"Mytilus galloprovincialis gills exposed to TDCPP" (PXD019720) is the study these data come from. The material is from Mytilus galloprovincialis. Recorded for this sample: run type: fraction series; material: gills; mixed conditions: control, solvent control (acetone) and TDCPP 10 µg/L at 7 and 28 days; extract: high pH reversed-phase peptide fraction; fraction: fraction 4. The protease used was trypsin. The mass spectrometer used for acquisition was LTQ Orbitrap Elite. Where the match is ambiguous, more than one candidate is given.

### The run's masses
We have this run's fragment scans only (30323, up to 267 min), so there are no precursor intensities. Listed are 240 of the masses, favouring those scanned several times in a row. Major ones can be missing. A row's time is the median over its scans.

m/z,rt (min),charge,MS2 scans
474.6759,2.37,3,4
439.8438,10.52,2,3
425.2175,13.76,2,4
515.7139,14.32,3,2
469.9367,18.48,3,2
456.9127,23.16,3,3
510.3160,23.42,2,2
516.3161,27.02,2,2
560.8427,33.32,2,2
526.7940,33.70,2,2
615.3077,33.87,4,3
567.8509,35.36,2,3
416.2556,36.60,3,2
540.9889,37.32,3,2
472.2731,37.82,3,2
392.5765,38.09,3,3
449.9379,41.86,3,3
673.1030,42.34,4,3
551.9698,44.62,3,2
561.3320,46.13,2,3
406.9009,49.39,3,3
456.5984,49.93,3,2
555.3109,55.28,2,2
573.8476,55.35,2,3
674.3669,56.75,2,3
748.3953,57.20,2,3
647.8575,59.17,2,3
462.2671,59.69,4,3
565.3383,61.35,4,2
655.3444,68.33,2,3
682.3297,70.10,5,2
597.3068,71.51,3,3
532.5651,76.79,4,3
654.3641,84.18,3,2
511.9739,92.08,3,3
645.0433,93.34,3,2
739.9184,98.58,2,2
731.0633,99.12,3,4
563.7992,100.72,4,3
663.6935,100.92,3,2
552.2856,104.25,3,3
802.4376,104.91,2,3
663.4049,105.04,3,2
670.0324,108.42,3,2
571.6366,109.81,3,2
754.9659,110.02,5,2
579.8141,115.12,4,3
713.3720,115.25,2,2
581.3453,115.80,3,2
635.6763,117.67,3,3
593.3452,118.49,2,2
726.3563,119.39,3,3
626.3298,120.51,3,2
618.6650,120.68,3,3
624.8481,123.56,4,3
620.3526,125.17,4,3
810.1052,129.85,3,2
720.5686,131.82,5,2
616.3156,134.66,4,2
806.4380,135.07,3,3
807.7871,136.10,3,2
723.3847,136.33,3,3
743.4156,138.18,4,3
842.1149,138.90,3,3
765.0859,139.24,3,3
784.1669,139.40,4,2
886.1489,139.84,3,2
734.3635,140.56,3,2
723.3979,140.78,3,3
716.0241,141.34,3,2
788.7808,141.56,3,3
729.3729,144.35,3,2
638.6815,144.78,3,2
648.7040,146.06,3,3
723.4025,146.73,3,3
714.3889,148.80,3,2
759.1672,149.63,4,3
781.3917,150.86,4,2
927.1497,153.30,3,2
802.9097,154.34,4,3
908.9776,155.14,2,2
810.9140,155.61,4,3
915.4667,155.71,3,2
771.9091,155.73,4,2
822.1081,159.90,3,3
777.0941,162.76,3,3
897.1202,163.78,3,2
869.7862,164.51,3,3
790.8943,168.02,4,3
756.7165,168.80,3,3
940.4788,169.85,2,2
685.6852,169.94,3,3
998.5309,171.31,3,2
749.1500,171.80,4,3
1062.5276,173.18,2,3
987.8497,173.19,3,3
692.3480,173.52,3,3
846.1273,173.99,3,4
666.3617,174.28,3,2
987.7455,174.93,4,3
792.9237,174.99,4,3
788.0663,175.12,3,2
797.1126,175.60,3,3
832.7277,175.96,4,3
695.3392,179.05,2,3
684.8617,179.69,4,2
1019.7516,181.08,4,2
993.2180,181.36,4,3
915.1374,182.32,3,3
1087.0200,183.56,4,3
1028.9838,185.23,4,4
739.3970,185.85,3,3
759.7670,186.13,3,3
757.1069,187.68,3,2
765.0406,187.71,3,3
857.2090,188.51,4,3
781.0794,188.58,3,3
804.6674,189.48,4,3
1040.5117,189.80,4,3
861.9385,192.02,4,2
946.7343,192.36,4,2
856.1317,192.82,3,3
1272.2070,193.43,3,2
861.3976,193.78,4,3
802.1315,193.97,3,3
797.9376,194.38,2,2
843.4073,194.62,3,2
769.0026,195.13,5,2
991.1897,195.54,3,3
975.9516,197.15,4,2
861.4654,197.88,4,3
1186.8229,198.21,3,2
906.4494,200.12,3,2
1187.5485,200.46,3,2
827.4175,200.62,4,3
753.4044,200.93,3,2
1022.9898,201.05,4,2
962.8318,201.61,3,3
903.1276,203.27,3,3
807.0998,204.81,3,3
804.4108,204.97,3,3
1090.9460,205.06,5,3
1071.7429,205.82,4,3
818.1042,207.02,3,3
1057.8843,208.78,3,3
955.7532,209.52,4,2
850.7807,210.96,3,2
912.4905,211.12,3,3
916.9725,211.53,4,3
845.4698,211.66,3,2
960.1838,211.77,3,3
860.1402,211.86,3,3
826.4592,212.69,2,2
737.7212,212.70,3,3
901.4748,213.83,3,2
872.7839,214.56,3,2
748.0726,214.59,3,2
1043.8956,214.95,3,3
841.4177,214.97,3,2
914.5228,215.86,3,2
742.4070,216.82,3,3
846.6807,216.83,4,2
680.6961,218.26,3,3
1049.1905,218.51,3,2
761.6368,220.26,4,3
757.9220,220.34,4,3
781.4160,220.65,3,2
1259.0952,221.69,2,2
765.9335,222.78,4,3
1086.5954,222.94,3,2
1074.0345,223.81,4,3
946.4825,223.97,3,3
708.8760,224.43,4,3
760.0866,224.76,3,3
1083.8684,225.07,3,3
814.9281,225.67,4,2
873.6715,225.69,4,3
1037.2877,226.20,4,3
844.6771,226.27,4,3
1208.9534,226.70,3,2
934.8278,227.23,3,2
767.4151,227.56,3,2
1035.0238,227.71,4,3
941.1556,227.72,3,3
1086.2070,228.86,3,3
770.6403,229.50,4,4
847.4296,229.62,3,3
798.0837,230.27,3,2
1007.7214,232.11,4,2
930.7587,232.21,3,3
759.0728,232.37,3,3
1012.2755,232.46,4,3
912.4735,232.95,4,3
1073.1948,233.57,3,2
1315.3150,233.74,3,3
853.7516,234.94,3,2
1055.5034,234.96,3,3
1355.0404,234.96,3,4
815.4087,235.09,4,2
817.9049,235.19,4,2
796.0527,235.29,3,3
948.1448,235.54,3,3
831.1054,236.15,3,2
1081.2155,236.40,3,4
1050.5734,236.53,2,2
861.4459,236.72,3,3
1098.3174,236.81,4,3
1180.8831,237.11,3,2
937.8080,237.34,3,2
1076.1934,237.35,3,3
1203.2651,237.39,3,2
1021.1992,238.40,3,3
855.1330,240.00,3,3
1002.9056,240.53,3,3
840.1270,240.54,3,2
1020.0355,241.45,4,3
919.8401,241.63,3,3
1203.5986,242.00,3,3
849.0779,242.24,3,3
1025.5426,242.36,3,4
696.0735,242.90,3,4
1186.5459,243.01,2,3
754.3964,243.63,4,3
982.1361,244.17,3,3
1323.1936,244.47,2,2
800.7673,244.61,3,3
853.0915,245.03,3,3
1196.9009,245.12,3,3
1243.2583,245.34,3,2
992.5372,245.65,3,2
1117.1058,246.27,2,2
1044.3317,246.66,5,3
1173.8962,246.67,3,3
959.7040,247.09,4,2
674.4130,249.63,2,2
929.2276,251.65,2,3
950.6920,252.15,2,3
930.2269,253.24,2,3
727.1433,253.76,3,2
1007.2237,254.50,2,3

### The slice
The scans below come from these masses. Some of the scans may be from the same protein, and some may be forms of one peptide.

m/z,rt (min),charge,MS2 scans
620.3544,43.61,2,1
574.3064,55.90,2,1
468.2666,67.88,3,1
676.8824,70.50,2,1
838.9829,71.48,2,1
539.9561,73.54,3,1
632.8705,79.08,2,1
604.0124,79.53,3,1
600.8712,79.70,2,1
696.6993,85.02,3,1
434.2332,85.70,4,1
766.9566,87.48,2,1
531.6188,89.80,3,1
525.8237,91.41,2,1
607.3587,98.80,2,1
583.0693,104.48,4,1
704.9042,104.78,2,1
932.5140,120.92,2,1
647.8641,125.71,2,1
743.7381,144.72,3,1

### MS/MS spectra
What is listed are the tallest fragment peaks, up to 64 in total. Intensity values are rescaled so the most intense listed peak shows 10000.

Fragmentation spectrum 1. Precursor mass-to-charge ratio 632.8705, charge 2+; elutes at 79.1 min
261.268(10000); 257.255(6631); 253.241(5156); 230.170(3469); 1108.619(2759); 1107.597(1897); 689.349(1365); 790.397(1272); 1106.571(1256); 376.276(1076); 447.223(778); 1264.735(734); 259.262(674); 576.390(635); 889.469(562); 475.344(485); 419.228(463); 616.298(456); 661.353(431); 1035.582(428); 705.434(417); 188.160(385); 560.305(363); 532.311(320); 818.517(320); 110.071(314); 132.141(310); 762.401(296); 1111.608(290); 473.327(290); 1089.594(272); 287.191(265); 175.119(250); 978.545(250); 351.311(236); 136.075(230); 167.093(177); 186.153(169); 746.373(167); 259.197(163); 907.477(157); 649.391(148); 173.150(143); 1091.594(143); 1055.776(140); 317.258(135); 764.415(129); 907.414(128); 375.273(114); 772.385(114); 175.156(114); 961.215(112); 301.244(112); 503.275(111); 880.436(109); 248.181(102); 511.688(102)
Explained peaks:
376.276: y(1)
475.344: y(2)
576.390: y(3)
705.434: y(4)
818.517: y(5)
978.545: y(6)
287.191: b(1)
447.223: b(2)
560.305: b(3)
689.349: b(4)
790.397: b(5)
889.469: b(6)
772.385: b(5)-H2O
259.197: a(1)
419.228: a(2)
532.311: a(3)
661.353: a(4)
762.401: a(5)
1264.735: p
230.170: intact tag
Sequence: (+229.16)-GC(+57.02)LETVK(+229.16), 0.95

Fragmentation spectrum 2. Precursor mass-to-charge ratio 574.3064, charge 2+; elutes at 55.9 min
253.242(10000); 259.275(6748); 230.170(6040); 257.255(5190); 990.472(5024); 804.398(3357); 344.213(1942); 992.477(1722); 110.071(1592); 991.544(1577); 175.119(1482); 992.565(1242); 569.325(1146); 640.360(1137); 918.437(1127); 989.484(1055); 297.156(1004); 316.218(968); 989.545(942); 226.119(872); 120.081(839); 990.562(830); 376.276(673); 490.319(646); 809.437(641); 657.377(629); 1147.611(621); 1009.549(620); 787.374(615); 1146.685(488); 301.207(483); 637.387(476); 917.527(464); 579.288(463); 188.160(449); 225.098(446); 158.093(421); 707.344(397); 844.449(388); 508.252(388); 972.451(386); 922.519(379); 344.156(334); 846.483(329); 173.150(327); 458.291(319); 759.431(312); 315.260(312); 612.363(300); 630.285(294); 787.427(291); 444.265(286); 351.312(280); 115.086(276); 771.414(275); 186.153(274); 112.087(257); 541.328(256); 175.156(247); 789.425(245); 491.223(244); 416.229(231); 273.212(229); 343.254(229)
Explained peaks:
175.119: y(1)
508.252: y(4)
579.288: y(5)
707.344: y(6)
804.398: y(7)
344.213: b(1)
569.325: b(3)
640.360: b(4)
787.427: b(5)
844.449: b(6)
158.093: y(1)-NH3
344.156: y(3)-NH3
491.223: y(4)-NH3
787.374: y(7)-NH3
316.218: a(1)
541.328: a(3)
612.363: a(4)
759.431: a(5)
1147.611: p
297.156: int(PQA)
630.285: int(PQAFGE)
112.087: immonium R-NH3
120.081: immonium F
230.170: intact tag
Sequence: (+229.16)-NPQAFGER, 0.99

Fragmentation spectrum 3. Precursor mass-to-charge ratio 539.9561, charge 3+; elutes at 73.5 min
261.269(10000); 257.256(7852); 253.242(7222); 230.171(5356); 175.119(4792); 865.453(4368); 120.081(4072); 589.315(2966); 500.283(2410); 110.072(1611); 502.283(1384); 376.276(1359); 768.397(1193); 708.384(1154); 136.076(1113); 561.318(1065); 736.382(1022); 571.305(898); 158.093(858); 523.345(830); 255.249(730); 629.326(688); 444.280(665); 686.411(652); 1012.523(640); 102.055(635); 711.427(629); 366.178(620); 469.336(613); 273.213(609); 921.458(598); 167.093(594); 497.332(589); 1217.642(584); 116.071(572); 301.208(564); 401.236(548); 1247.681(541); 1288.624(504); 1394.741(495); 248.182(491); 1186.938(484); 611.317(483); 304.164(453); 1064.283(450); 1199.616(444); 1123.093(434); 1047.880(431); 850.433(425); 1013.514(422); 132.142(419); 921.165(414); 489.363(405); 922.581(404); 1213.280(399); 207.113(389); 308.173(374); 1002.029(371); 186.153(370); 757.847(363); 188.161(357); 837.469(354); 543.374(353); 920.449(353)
Explained peaks:
175.119: y(1)
500.283: y(4)
629.326: y(5)
401.236: b(3)
502.283: b(4)
589.315: b(5)
736.382: b(6)
158.093: y(1)-NH3
611.317: y(5)-H2O
768.397: y(6)-NH3
865.453: y(7)-NH3
1012.523: y(8)-NH3
1199.616: y(10)-H2O
571.305: b(5)-H2O
561.318: a(5)
708.384: a(6)
102.055: immonium E
120.081: immonium F
230.171: intact tag
Sequence: (+229.16)-GGGTSFPREPLDR, 0.98

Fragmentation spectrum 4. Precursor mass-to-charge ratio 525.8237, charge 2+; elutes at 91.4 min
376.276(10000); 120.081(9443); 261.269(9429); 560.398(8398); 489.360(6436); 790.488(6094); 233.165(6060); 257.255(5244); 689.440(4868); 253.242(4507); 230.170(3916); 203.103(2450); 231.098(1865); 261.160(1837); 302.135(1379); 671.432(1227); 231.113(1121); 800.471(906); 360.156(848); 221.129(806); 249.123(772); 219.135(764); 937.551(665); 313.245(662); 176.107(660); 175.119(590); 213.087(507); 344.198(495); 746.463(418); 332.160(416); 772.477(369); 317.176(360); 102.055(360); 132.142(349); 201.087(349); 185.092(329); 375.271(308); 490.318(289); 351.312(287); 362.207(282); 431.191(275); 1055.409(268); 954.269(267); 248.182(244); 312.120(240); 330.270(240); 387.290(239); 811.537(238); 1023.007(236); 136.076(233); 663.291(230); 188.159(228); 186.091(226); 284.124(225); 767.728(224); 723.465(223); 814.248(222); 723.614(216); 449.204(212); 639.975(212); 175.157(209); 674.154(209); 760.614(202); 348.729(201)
Explained peaks:
376.276: y(1)
489.360: y(2)
560.398: y(3)
689.440: y(4)
790.488: y(5)
937.551: y(6)
261.160: b(2)
362.207: b(3)
671.432: y(4)-H2O
772.477: y(5)-H2O
344.198: b(3)-H2O
233.165: a(2)
201.087: int(EA)
203.103: int(TE-CO)
213.087: int(TE-H2O)
221.129: int(FT-CO)
231.098: int(TE)
231.113: int(FT-H2O)
249.123: int(FT)
284.124: int(TEA-H2O)
302.135: int(TEA)
449.204: int(FTEA)
102.055: immonium E
120.081: immonium F
230.170: intact tag
Sequence: LFTEALK(+229.16), 0.50; IFTEAIK(+229.16), 0.50

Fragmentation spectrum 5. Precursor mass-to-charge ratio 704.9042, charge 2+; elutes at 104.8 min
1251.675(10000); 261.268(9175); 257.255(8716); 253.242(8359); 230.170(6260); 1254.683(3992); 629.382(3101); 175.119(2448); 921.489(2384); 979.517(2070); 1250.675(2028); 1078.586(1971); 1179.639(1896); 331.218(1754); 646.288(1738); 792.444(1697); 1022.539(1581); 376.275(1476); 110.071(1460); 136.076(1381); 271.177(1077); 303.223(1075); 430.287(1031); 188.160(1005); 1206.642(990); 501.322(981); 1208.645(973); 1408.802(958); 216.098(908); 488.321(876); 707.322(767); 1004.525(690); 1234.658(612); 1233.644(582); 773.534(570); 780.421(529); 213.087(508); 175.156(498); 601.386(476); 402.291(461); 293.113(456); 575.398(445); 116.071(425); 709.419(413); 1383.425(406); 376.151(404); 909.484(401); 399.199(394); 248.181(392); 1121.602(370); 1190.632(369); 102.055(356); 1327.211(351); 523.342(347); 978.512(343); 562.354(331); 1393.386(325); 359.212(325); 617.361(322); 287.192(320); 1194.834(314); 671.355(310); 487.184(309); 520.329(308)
Explained peaks:
175.119: y(1)
488.321: y(4)
617.361: y(5)
780.421: y(6)
979.517: y(8)
1078.586: y(9)
331.218: b(1)
430.287: b(2)
501.322: b(3)
629.382: b(4)
792.444: b(5)
921.489: b(6)
1022.539: b(7)
1121.602: b(8)
271.177: y(2)-NH3
1004.525: b(7)-H2O
303.223: a(1)
402.291: a(2)
601.386: a(4)
1408.802: p
102.055: immonium E
136.076: immonium Y
230.170: intact tag
Sequence: (+229.16)-TVAQYETVIR, 0.99

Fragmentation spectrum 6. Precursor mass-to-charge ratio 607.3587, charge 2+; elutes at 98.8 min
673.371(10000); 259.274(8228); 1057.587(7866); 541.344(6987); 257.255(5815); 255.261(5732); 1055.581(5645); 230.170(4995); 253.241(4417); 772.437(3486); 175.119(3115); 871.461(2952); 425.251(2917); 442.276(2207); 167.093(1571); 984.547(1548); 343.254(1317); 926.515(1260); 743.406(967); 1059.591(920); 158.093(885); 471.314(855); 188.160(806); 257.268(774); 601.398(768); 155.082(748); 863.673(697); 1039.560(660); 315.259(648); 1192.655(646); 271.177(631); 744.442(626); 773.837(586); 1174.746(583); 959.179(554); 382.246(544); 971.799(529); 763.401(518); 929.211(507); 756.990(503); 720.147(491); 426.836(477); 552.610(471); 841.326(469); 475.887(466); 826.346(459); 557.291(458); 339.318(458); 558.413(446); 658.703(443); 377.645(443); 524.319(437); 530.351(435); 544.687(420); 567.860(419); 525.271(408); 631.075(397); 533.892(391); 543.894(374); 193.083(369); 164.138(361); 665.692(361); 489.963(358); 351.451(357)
Explained peaks:
175.119: y(1)
442.276: y(4)
541.344: y(5)
271.177: y(5)^2+
743.406: y(7)
871.461: y(8)
343.254: b(1)
471.314: b(2)
673.371: b(4)
772.437: b(5)
926.515: b(7)
158.093: y(1)-NH3
425.251: y(4)-NH3
524.319: y(5)-NH3
315.259: a(1)
530.351: a(3)
744.442: a(5)
230.170: intact tag
Sequence: (+229.16)-LQSDVPGIR, 0.99

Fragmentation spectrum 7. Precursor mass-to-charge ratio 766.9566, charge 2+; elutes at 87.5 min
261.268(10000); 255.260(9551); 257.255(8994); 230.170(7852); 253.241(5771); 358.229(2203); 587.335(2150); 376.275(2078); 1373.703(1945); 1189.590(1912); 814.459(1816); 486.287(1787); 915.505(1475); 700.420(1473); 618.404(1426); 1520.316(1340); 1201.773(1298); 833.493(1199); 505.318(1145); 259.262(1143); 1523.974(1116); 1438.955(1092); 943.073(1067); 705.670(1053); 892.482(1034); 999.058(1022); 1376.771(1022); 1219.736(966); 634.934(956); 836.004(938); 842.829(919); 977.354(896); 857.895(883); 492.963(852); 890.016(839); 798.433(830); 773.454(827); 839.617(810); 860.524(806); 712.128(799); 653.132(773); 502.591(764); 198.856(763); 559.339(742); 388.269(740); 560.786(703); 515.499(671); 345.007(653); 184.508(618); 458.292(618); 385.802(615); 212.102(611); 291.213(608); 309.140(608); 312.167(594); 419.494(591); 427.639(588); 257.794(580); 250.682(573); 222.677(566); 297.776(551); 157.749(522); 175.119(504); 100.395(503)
Explained peaks:
376.275: y(1)
505.318: y(2)
618.404: y(3)
833.493: y(5)
358.229: b(1)
486.287: b(2)
587.335: b(3)
700.420: b(4)
814.459: b(5)
915.505: b(6)
458.292: a(2)
559.339: a(3)
230.170: intact tag
Sequence: (+229.16)-QQTINTLEK(+229.16), 0.99

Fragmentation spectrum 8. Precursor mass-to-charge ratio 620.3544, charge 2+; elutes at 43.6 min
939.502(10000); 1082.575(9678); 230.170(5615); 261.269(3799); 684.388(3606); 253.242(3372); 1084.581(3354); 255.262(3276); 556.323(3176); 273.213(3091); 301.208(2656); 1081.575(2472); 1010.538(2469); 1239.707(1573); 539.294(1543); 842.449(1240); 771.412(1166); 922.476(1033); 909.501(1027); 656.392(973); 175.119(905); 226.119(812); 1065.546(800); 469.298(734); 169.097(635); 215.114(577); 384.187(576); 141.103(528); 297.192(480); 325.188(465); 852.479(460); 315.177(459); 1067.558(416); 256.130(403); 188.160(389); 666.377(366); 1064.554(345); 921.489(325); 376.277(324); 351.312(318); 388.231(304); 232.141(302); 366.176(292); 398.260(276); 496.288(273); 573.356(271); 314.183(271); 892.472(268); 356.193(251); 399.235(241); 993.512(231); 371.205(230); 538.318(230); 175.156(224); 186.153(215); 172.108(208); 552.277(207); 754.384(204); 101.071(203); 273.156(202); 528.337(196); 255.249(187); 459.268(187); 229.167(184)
Explained peaks:
175.119: y(1)
232.141: y(2)
388.231: y(4)
459.268: y(5)
771.412: y(8)
842.449: y(9)
939.502: y(10)
301.208: b(1)
398.260: b(2)
469.298: b(3)
684.388: b(5)
852.479: b(7)
909.501: b(8)
215.114: y(2)-NH3
314.183: y(3)-NH3
371.205: y(4)-NH3
539.294: y(6)-NH3
754.384: y(8)-NH3
921.489: y(10)-H2O
922.476: y(10)-NH3
538.318: b(4)-H2O
666.377: b(5)-H2O
892.472: b(8)-NH3
273.213: a(1)
656.392: a(5)
1239.707: p
141.103: int(PA-CO)
169.097: int(PA)
226.119: int(QP)
256.130: int(PAS)
325.188: int(PAGV)
384.187: int(PASQ)
552.277: int(PASQPA)
101.071: immonium Q
230.170: intact tag
Sequence: (+229.16)-APASQPAGVGR, 0.90; (+229.16)-APAQSPAGVGR, 0.10

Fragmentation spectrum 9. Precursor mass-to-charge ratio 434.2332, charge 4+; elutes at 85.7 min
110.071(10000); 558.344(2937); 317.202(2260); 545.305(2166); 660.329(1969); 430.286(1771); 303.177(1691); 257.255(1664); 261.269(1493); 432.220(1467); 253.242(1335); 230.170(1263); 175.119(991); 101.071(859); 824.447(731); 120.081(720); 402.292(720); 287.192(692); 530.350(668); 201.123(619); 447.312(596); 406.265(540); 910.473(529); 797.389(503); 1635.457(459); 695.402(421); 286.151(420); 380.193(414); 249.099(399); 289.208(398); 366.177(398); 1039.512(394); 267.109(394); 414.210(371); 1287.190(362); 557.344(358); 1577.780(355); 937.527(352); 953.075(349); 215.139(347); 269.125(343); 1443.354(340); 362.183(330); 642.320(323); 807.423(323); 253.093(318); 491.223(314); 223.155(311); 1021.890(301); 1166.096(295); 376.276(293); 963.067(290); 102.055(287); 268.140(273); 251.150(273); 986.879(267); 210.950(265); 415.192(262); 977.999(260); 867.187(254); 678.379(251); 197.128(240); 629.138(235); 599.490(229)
Explained peaks:
175.119: y(1)
303.177: y(2)
432.220: y(3)
545.305: y(4)
660.329: y(5)
797.389: y(6)
910.473: y(7)
1039.512: y(8)
317.202: b(1)
430.286: b(2)
558.344: b(3)
695.402: b(4)
824.447: b(5)
937.527: b(6)
286.151: y(2)-NH3
414.210: y(3)-H2O
415.192: y(3)-NH3
642.320: y(5)-H2O
678.379: b(4)-NH3
807.423: b(5)-NH3
289.208: a(1)
402.292: a(2)
530.350: a(3)
223.155: int(LH-CO)
249.099: int(HE-H2O)
251.150: int(LH)
253.093: int(HD)
267.109: int(HE)
362.183: int(HEL-H2O)
366.177: int(LHD)
380.193: int(HEL)
101.071: immonium Q
102.055: immonium E
110.071: immonium H
230.170: intact tag
Sequence: (+229.16)-SLQHELHDLEQR, 0.99

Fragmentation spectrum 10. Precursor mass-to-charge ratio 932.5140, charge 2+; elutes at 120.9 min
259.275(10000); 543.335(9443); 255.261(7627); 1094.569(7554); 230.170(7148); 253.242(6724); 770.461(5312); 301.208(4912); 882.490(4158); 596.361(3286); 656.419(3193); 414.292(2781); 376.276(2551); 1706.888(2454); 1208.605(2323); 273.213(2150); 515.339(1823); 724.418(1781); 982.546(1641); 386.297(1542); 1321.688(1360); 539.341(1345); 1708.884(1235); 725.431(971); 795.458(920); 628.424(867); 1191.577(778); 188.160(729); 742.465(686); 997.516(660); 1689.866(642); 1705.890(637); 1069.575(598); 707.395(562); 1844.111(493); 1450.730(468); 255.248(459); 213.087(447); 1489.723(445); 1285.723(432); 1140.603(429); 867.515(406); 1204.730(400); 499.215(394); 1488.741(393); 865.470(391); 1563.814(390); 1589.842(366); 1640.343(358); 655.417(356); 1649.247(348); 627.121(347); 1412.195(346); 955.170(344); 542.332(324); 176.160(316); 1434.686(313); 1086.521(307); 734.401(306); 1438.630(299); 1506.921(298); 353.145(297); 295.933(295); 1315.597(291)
Explained peaks:
376.276: y(1)
539.341: y(2)
596.361: y(3)
724.418: y(4)
795.458: y(5)
882.490: y(6)
997.516: y(7)
1094.569: y(8)
1208.605: y(9)
1321.688: y(10)
1450.730: y(11)
1563.814: y(12)
301.208: b(1)
414.292: b(2)
543.335: b(3)
656.419: b(4)
770.461: b(5)
867.515: b(6)
982.546: b(7)
1069.575: b(8)
1140.603: b(9)
1488.741: b(12)
707.395: y(4)-NH3
865.470: y(6)-NH3
1191.577: y(9)-NH3
273.213: a(1)
386.297: a(2)
515.339: a(3)
628.424: a(4)
742.465: a(5)
213.087: int(PD)
499.215: int(PDSAQ)
230.170: intact tag
Sequence: (+229.16)-AIELNPDSAQGYK(+229.16), 0.99

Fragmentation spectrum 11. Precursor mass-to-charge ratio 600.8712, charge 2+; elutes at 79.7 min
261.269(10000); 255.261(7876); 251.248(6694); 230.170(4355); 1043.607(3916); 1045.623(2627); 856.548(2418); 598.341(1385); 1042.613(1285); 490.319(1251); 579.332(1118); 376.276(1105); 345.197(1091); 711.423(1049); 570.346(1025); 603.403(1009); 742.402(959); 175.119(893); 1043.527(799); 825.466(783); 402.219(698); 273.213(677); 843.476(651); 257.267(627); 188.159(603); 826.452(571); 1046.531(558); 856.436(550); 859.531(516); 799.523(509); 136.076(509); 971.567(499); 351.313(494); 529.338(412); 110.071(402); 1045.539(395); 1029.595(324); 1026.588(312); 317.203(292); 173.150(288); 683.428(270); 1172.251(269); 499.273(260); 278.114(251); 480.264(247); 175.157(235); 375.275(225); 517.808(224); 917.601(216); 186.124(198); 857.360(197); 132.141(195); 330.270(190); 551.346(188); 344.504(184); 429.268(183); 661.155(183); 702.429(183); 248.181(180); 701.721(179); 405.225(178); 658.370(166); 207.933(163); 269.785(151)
Explained peaks:
376.276: y(1)
490.319: y(2)
603.403: y(3)
799.523: y(5)
856.548: y(6)
345.197: b(1)
402.219: b(2)
499.273: b(3)
598.341: b(4)
711.423: b(5)
825.466: b(6)
317.203: a(1)
570.346: a(4)
683.428: a(5)
230.170: intact tag
Sequence: (+229.16)-DGPVLNK(+229.16), 0.98

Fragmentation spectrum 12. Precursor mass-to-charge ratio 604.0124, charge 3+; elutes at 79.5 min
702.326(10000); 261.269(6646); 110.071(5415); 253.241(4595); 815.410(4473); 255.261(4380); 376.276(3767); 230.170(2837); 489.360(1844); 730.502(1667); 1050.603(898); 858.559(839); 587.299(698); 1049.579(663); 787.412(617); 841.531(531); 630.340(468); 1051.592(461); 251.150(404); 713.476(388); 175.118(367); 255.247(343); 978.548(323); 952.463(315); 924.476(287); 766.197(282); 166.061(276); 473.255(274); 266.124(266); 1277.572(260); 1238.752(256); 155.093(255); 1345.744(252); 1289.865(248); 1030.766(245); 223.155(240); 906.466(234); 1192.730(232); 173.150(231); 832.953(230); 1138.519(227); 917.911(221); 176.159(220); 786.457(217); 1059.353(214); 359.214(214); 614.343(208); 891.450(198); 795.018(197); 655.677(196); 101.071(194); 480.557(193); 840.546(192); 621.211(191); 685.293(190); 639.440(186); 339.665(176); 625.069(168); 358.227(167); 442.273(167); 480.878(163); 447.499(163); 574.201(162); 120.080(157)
Explained peaks:
376.276: y(1)
489.360: y(2)
730.502: y(4)
858.559: y(5)
359.214: b(1)
473.255: b(2)
587.299: b(3)
702.326: b(4)
815.410: b(5)
952.463: b(6)
713.476: y(4)-NH3
841.531: y(5)-NH3
685.293: b(4)-NH3
787.412: a(5)
924.476: a(6)
223.155: int(LH-CO)
251.150: int(LH)
266.124: int(HQ)
101.071: immonium Q
110.071: immonium H
230.170: intact tag
Sequence: (+229.16)-ENNDLHQQLIK(+229.16), 0.99

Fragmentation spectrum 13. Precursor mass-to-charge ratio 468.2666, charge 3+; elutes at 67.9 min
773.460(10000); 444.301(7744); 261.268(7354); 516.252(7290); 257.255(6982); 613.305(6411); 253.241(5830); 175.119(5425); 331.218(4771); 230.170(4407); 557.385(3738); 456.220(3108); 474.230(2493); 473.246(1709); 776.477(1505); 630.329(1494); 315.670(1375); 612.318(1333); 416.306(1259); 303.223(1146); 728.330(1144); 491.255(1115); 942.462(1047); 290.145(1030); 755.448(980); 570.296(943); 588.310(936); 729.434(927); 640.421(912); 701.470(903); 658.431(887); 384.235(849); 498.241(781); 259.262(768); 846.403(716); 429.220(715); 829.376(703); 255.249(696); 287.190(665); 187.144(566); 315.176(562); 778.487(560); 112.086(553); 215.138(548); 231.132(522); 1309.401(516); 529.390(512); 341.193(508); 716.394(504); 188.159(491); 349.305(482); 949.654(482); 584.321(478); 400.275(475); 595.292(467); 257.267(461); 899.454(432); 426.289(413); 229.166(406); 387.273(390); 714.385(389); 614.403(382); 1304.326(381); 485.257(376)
Explained peaks:
175.119: y(1)
290.145: y(2)
630.329: y(5)
315.670: y(5)^2+
846.403: y(7)
331.218: b(1)
444.301: b(2)
557.385: b(3)
658.431: b(4)
773.460: b(5)
429.220: y(3)-NH3
516.252: y(4)-NH3
612.318: y(5)-H2O
613.305: y(5)-NH3
728.330: y(6)-NH3
829.376: y(7)-NH3
942.462: y(8)-NH3
426.289: b(2)-H2O
640.421: b(4)-H2O
755.448: b(5)-H2O
303.223: a(1)
416.306: a(2)
529.390: a(3)
187.144: int(LT-CO)
215.138: int(LT)
341.193: int(PSR)
456.220: int(DPSR)
112.086: immonium R-NH3
230.170: intact tag
Sequence: (+229.16)-TLLTDPSRDR, 0.99

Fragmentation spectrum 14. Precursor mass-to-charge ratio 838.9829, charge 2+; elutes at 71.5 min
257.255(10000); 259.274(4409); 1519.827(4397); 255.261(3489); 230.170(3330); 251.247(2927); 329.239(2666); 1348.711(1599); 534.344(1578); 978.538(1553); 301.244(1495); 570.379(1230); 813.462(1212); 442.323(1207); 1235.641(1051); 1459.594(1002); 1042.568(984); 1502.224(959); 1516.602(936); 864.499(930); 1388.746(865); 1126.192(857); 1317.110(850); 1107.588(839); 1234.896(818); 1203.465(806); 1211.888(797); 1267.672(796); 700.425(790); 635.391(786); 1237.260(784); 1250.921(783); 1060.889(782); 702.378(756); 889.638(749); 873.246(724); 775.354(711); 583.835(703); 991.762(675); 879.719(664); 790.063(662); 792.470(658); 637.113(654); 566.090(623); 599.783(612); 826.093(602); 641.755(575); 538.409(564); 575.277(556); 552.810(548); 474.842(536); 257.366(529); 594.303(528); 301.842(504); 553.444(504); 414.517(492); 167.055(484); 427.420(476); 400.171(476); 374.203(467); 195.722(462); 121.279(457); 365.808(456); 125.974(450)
Explained peaks:
534.344: y(3)
635.391: y(4)
864.499: y(6)
978.538: y(7)
1107.588: y(8)
1235.641: y(9)
1348.711: y(10)
329.239: b(1)
442.323: b(2)
570.379: b(3)
813.462: b(5)
1042.568: b(7)
301.244: a(1)
230.170: intact tag
Sequence: (+229.16)-VIQENQTTGTK(+229.16), 0.99

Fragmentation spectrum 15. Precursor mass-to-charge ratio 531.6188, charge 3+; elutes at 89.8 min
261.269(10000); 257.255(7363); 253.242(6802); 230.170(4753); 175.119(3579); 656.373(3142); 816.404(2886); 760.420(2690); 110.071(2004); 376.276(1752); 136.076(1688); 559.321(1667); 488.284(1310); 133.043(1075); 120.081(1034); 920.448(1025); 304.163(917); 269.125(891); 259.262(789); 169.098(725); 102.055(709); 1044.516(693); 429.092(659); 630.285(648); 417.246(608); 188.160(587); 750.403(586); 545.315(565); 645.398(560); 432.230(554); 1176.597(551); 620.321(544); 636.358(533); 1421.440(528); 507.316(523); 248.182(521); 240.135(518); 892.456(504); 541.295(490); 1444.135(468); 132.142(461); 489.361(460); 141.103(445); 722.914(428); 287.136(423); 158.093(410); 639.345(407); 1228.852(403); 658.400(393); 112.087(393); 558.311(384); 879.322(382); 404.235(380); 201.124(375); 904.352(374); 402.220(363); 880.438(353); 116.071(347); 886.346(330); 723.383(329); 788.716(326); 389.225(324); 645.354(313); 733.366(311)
Explained peaks:
175.119: y(1)
304.163: y(2)
417.246: y(3)
488.284: y(4)
559.321: y(5)
656.373: y(6)
816.404: y(7)
1044.516: y(9)
389.225: b(4)^2+
1176.597: b(8)
645.354: b(9)^2+
158.093: y(1)-NH3
287.136: y(2)-NH3
639.345: y(6)-NH3
645.398: b(3)-NH3
760.420: b(4)-NH3
920.448: b(5)-NH3
240.135: int(PAA)
102.055: immonium E
112.087: immonium R-NH3
133.043: immonium C(cam)
136.076: immonium Y
230.170: intact tag
Sequence: (+229.16)-YRLDC(+57.02)PAALER, 0.99

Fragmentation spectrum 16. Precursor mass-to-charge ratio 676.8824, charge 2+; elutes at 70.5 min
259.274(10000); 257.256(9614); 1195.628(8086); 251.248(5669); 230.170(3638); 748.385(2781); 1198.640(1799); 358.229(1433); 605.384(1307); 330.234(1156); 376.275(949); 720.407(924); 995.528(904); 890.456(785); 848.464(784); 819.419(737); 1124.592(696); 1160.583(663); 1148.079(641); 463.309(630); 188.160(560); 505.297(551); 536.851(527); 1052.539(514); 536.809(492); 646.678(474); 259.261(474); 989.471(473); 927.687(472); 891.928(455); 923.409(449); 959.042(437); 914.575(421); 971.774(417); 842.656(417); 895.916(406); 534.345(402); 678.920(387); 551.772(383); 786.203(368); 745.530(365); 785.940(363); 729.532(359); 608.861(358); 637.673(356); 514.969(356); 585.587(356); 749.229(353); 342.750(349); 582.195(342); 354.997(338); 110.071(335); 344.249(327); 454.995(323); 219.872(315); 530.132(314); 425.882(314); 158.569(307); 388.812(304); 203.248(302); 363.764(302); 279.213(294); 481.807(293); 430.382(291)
Explained peaks:
376.275: y(1)
463.309: y(2)
534.345: y(3)
605.384: y(4)
720.407: y(5)
848.464: y(6)
995.528: y(7)
358.229: b(1)
505.297: b(2)
748.385: b(4)
819.419: b(5)
890.456: b(6)
330.234: a(1)
230.170: intact tag
Sequence: (+229.16)-QFQDAASK(+229.16), 0.99

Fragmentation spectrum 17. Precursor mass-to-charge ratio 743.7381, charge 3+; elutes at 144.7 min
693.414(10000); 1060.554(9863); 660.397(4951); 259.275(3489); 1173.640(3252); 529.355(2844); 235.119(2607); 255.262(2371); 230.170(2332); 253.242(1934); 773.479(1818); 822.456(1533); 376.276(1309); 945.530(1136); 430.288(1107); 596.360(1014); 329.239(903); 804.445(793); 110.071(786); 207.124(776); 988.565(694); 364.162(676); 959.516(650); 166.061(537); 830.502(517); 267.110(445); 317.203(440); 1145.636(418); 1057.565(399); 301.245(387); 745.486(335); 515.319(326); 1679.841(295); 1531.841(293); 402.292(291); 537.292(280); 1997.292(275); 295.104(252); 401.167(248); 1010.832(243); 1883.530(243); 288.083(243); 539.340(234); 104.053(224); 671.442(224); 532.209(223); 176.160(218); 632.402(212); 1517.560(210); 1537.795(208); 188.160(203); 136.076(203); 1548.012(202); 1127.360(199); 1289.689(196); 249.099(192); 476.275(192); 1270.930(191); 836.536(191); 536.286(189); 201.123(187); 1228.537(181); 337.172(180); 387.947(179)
Explained peaks:
376.276: y(1)
539.340: y(2)
596.360: y(3)
693.414: y(4)
822.456: y(5)
959.516: y(6)
317.203: b(1)
430.288: b(2)
529.355: b(3)
660.397: b(4)
773.479: b(5)
830.502: b(6)
945.530: b(7)
1060.554: b(8)
1173.640: b(9)
804.445: y(5)-H2O
402.292: a(2)
632.402: a(4)
745.486: a(5)
207.124: int(PH-CO)
235.119: int(PH)
249.099: int(HE-H2O)
267.110: int(HE)
288.083: int(GDD)
364.162: int(PHE)
401.167: int(IGDD)
104.053: immonium M
110.071: immonium H
136.076: immonium Y
230.170: intact tag
Sequence: (+229.16)-SLVMIGDDLPHEPGYK(+229.16), 0.99

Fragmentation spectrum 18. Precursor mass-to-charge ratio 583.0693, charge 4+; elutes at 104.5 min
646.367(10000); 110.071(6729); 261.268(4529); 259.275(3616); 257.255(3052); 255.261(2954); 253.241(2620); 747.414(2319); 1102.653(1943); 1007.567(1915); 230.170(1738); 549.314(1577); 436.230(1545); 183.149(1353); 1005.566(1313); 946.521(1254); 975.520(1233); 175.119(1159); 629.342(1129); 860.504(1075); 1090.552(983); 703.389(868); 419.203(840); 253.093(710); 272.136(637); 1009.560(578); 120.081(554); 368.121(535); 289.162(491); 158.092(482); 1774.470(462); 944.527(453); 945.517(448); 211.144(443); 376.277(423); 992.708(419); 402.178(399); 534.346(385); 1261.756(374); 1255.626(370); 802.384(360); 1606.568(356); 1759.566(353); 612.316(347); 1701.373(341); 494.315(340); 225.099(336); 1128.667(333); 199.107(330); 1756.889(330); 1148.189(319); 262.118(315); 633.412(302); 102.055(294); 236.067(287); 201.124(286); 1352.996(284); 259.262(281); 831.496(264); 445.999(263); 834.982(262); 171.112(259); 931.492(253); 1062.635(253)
Explained peaks:
175.119: y(1)
289.162: y(2)
436.230: y(3)
549.314: y(4)
646.367: y(5)
747.414: y(6)
860.504: y(7)
975.520: y(8)
1090.552: y(9)
494.315: b(5)^2+
1102.653: b(6)
158.092: y(1)-NH3
272.136: y(2)-NH3
419.203: y(3)-NH3
629.342: y(5)-NH3
171.112: int(TP-CO)
183.149: int(PI-CO)
199.107: int(TP)
201.124: int(TV)
211.144: int(PI)
225.099: int(DH-CO)
253.093: int(DH)
262.118: int(FN)
368.121: int(DHD)
102.055: immonium E
110.071: immonium H
120.081: immonium F
230.170: intact tag
Sequence: (+229.16)-K(+229.16)ATVEDHDDLTPIFNR, 0.99

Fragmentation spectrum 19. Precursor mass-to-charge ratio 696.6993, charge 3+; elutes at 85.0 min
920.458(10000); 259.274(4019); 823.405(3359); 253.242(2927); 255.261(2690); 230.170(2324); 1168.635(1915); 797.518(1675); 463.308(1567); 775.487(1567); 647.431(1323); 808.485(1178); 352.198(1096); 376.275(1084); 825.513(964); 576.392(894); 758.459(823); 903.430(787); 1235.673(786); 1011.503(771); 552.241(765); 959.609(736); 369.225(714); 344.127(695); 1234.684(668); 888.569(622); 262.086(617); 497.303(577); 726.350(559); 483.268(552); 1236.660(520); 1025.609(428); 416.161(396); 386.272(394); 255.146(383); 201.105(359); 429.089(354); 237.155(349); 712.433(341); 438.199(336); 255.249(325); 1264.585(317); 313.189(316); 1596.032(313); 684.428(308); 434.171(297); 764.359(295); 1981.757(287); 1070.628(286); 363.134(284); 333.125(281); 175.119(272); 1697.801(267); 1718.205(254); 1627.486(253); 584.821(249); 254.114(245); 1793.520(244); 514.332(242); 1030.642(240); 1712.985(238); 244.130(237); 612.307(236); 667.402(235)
Explained peaks:
175.119: y(1)
369.225: y(3)
483.268: y(4)
612.307: y(5)
726.350: y(6)
823.405: y(7)
920.458: y(8)
386.272: b(1)
514.332: b(2)
712.433: b(4)
825.513: b(5)
1168.635: b(8)
584.821: b(8)^2+
255.146: y(2)-NH3
352.198: y(3)-NH3
903.430: y(8)-NH3
497.303: b(2)-NH3
808.485: b(5)-NH3
797.518: a(5)
344.127: int(PMD)
438.199: int(PPNE)
552.241: int(PPNEN)
230.170: intact tag
Sequence: (+229.16)-RQPTLPMDPPNENPPR, 0.99

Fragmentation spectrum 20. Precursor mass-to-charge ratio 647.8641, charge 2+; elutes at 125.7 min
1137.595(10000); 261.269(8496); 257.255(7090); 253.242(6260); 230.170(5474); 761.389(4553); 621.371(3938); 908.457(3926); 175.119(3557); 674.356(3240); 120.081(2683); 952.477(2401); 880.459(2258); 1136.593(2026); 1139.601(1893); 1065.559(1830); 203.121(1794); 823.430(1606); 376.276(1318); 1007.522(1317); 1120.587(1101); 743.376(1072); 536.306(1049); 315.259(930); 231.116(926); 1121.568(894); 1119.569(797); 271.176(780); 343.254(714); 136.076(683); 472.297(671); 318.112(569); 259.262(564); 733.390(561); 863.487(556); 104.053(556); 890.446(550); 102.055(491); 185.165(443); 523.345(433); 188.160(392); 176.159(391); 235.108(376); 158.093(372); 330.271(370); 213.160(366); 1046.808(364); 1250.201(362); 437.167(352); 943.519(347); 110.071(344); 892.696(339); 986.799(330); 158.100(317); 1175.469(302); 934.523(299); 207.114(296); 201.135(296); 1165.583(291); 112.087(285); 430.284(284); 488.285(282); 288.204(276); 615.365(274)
Explained peaks:
175.119: y(1)
288.204: y(2)
621.371: y(5)
823.430: y(7)
952.477: y(8)
343.254: b(1)
472.297: b(2)
674.356: b(4)
761.389: b(5)
908.457: b(6)
1007.522: b(7)
158.093: y(1)-NH3
271.176: y(2)-NH3
743.376: b(5)-H2O
890.446: b(6)-H2O
315.259: a(1)
733.390: a(5)
880.459: a(6)
437.167: int(SDSF)
102.055: immonium E
112.087: immonium R-NH3
120.081: immonium F
230.170: intact tag
Sequence: (+229.16)-LESDSFVIR, 0.99

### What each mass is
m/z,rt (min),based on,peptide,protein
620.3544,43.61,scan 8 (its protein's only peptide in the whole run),(+229.16)-APASQPAGVGR,C2HC/C3H-type domain-containing protein (A0A8B6FIL2) (rests on one peptide)
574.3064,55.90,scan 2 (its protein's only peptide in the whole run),(+229.16)-NPQAFGER,Major vault protein (A0A8B6C603) (rests on one peptide)
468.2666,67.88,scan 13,(+229.16)-TLLTDPSRDR,Uncharacterized protein (A0A8B6D786)
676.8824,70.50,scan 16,(+229.16)-QFQDAASK(+229.16),TIR domain-containing protein (A0A8B6FZ68)
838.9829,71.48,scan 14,(+229.16)-VIQENQTTGTK(+229.16),TIR domain-containing protein (A0A8B6FZ68)
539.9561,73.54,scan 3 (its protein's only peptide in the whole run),(+229.16)-GGGTSFPREPLDR,WW domain-containing oxidoreductase (A0A8B6EIP0) (rests on one peptide)
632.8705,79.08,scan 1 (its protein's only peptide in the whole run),(+229.16)-GC(+57.02)LETVK(+229.16),Uncharacterized protein (A0A8B6G7P5) (rests on one peptide)
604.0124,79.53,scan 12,(+229.16)-ENNDLHQQLIK(+229.16),Centrosomal protein CEP135 (A0A8B6DNA3)
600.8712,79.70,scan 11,(+229.16)-DGPVLNK(+229.16),Mitochondria-eating protein (A0A8B6BF25)
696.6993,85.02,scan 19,(+229.16)-RQPTLPMDPPNENPPR,VWFA domain-containing protein (A0A8B6HIP6)
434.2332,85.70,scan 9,(+229.16)-SLQHELHDLEQR,Mitochondria-eating protein (A0A8B6BF25)
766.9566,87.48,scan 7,(+229.16)-QQTINTLEK(+229.16),Mitochondria-eating protein (A0A8B6BF25)
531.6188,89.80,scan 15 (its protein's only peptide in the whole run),(+229.16)-YRLDC(+57.02)PAALER,Vacuolar protein sorting-associated protein 28 homolog (A0A8B6CDX0) (rests on one peptide)
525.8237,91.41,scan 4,LFTEALK(+229.16) (I or L uncertain),Suppressor of tumorigenicity protein 13 (A0A8B6DGK3)
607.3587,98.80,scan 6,(+229.16)-LQSDVPGIR,VWFA domain-containing protein (A0A8B6HIP6)
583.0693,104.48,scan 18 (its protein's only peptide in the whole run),(+229.16)-K(+229.16)ATVEDHDDLTPIFNR,Cilia- and flagella-associated protein 61 N-terminal domain-containing protein (A0A8B6H434) (rests on one peptide)
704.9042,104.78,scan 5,(+229.16)-TVAQYETVIR,Centrosomal protein CEP135 (A0A8B6DNA3)
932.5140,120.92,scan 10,(+229.16)-AIELNPDSAQGYK(+229.16),Suppressor of tumorigenicity protein 13 (A0A8B6DGK3)
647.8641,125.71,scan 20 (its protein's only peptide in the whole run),(+229.16)-LESDSFVIR,Uncharacterized protein (A0A8B6GPV5) (rests on one peptide)
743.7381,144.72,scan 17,(+229.16)-SLVMIGDDLPHEPGYK(+229.16),VWFA domain-containing protein (A0A8B6HIP6)

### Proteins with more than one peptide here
- Scans 4 and 10: 2 peptides of Suppressor of tumorigenicity protein 13 (MGAL_10B089954, A0A8B6DGK3). These scans cover residues 137-143 and 175-187 of its 416 residues.
- Scans 5 and 12: 2 peptides of Centrosomal protein CEP135 (MGAL_10B079780, A0A8B6DNA3). These scans cover residues 85-95 and 525-534 of its 566 residues.
- Scans 6, 17 and 19: 3 peptides of VWFA domain-containing protein (MGAL_10B022924, A0A8B6HIP6). These scans cover residues 10-25, 216-224 and 292-307 of its 691 residues.
- Scans 7, 9 and 11: 3 peptides of Mitochondria-eating protein (MGAL_10B062570, A0A8B6BF25). These scans cover residues 200-208, 223-234 and 555-561 of its 571 residues.
- Scans 14 and 16: 2 peptides of TIR domain-containing protein (MGAL_10B090429, A0A8B6FZ68). These scans cover residues 38-48 and 55-62 of its 726 residues.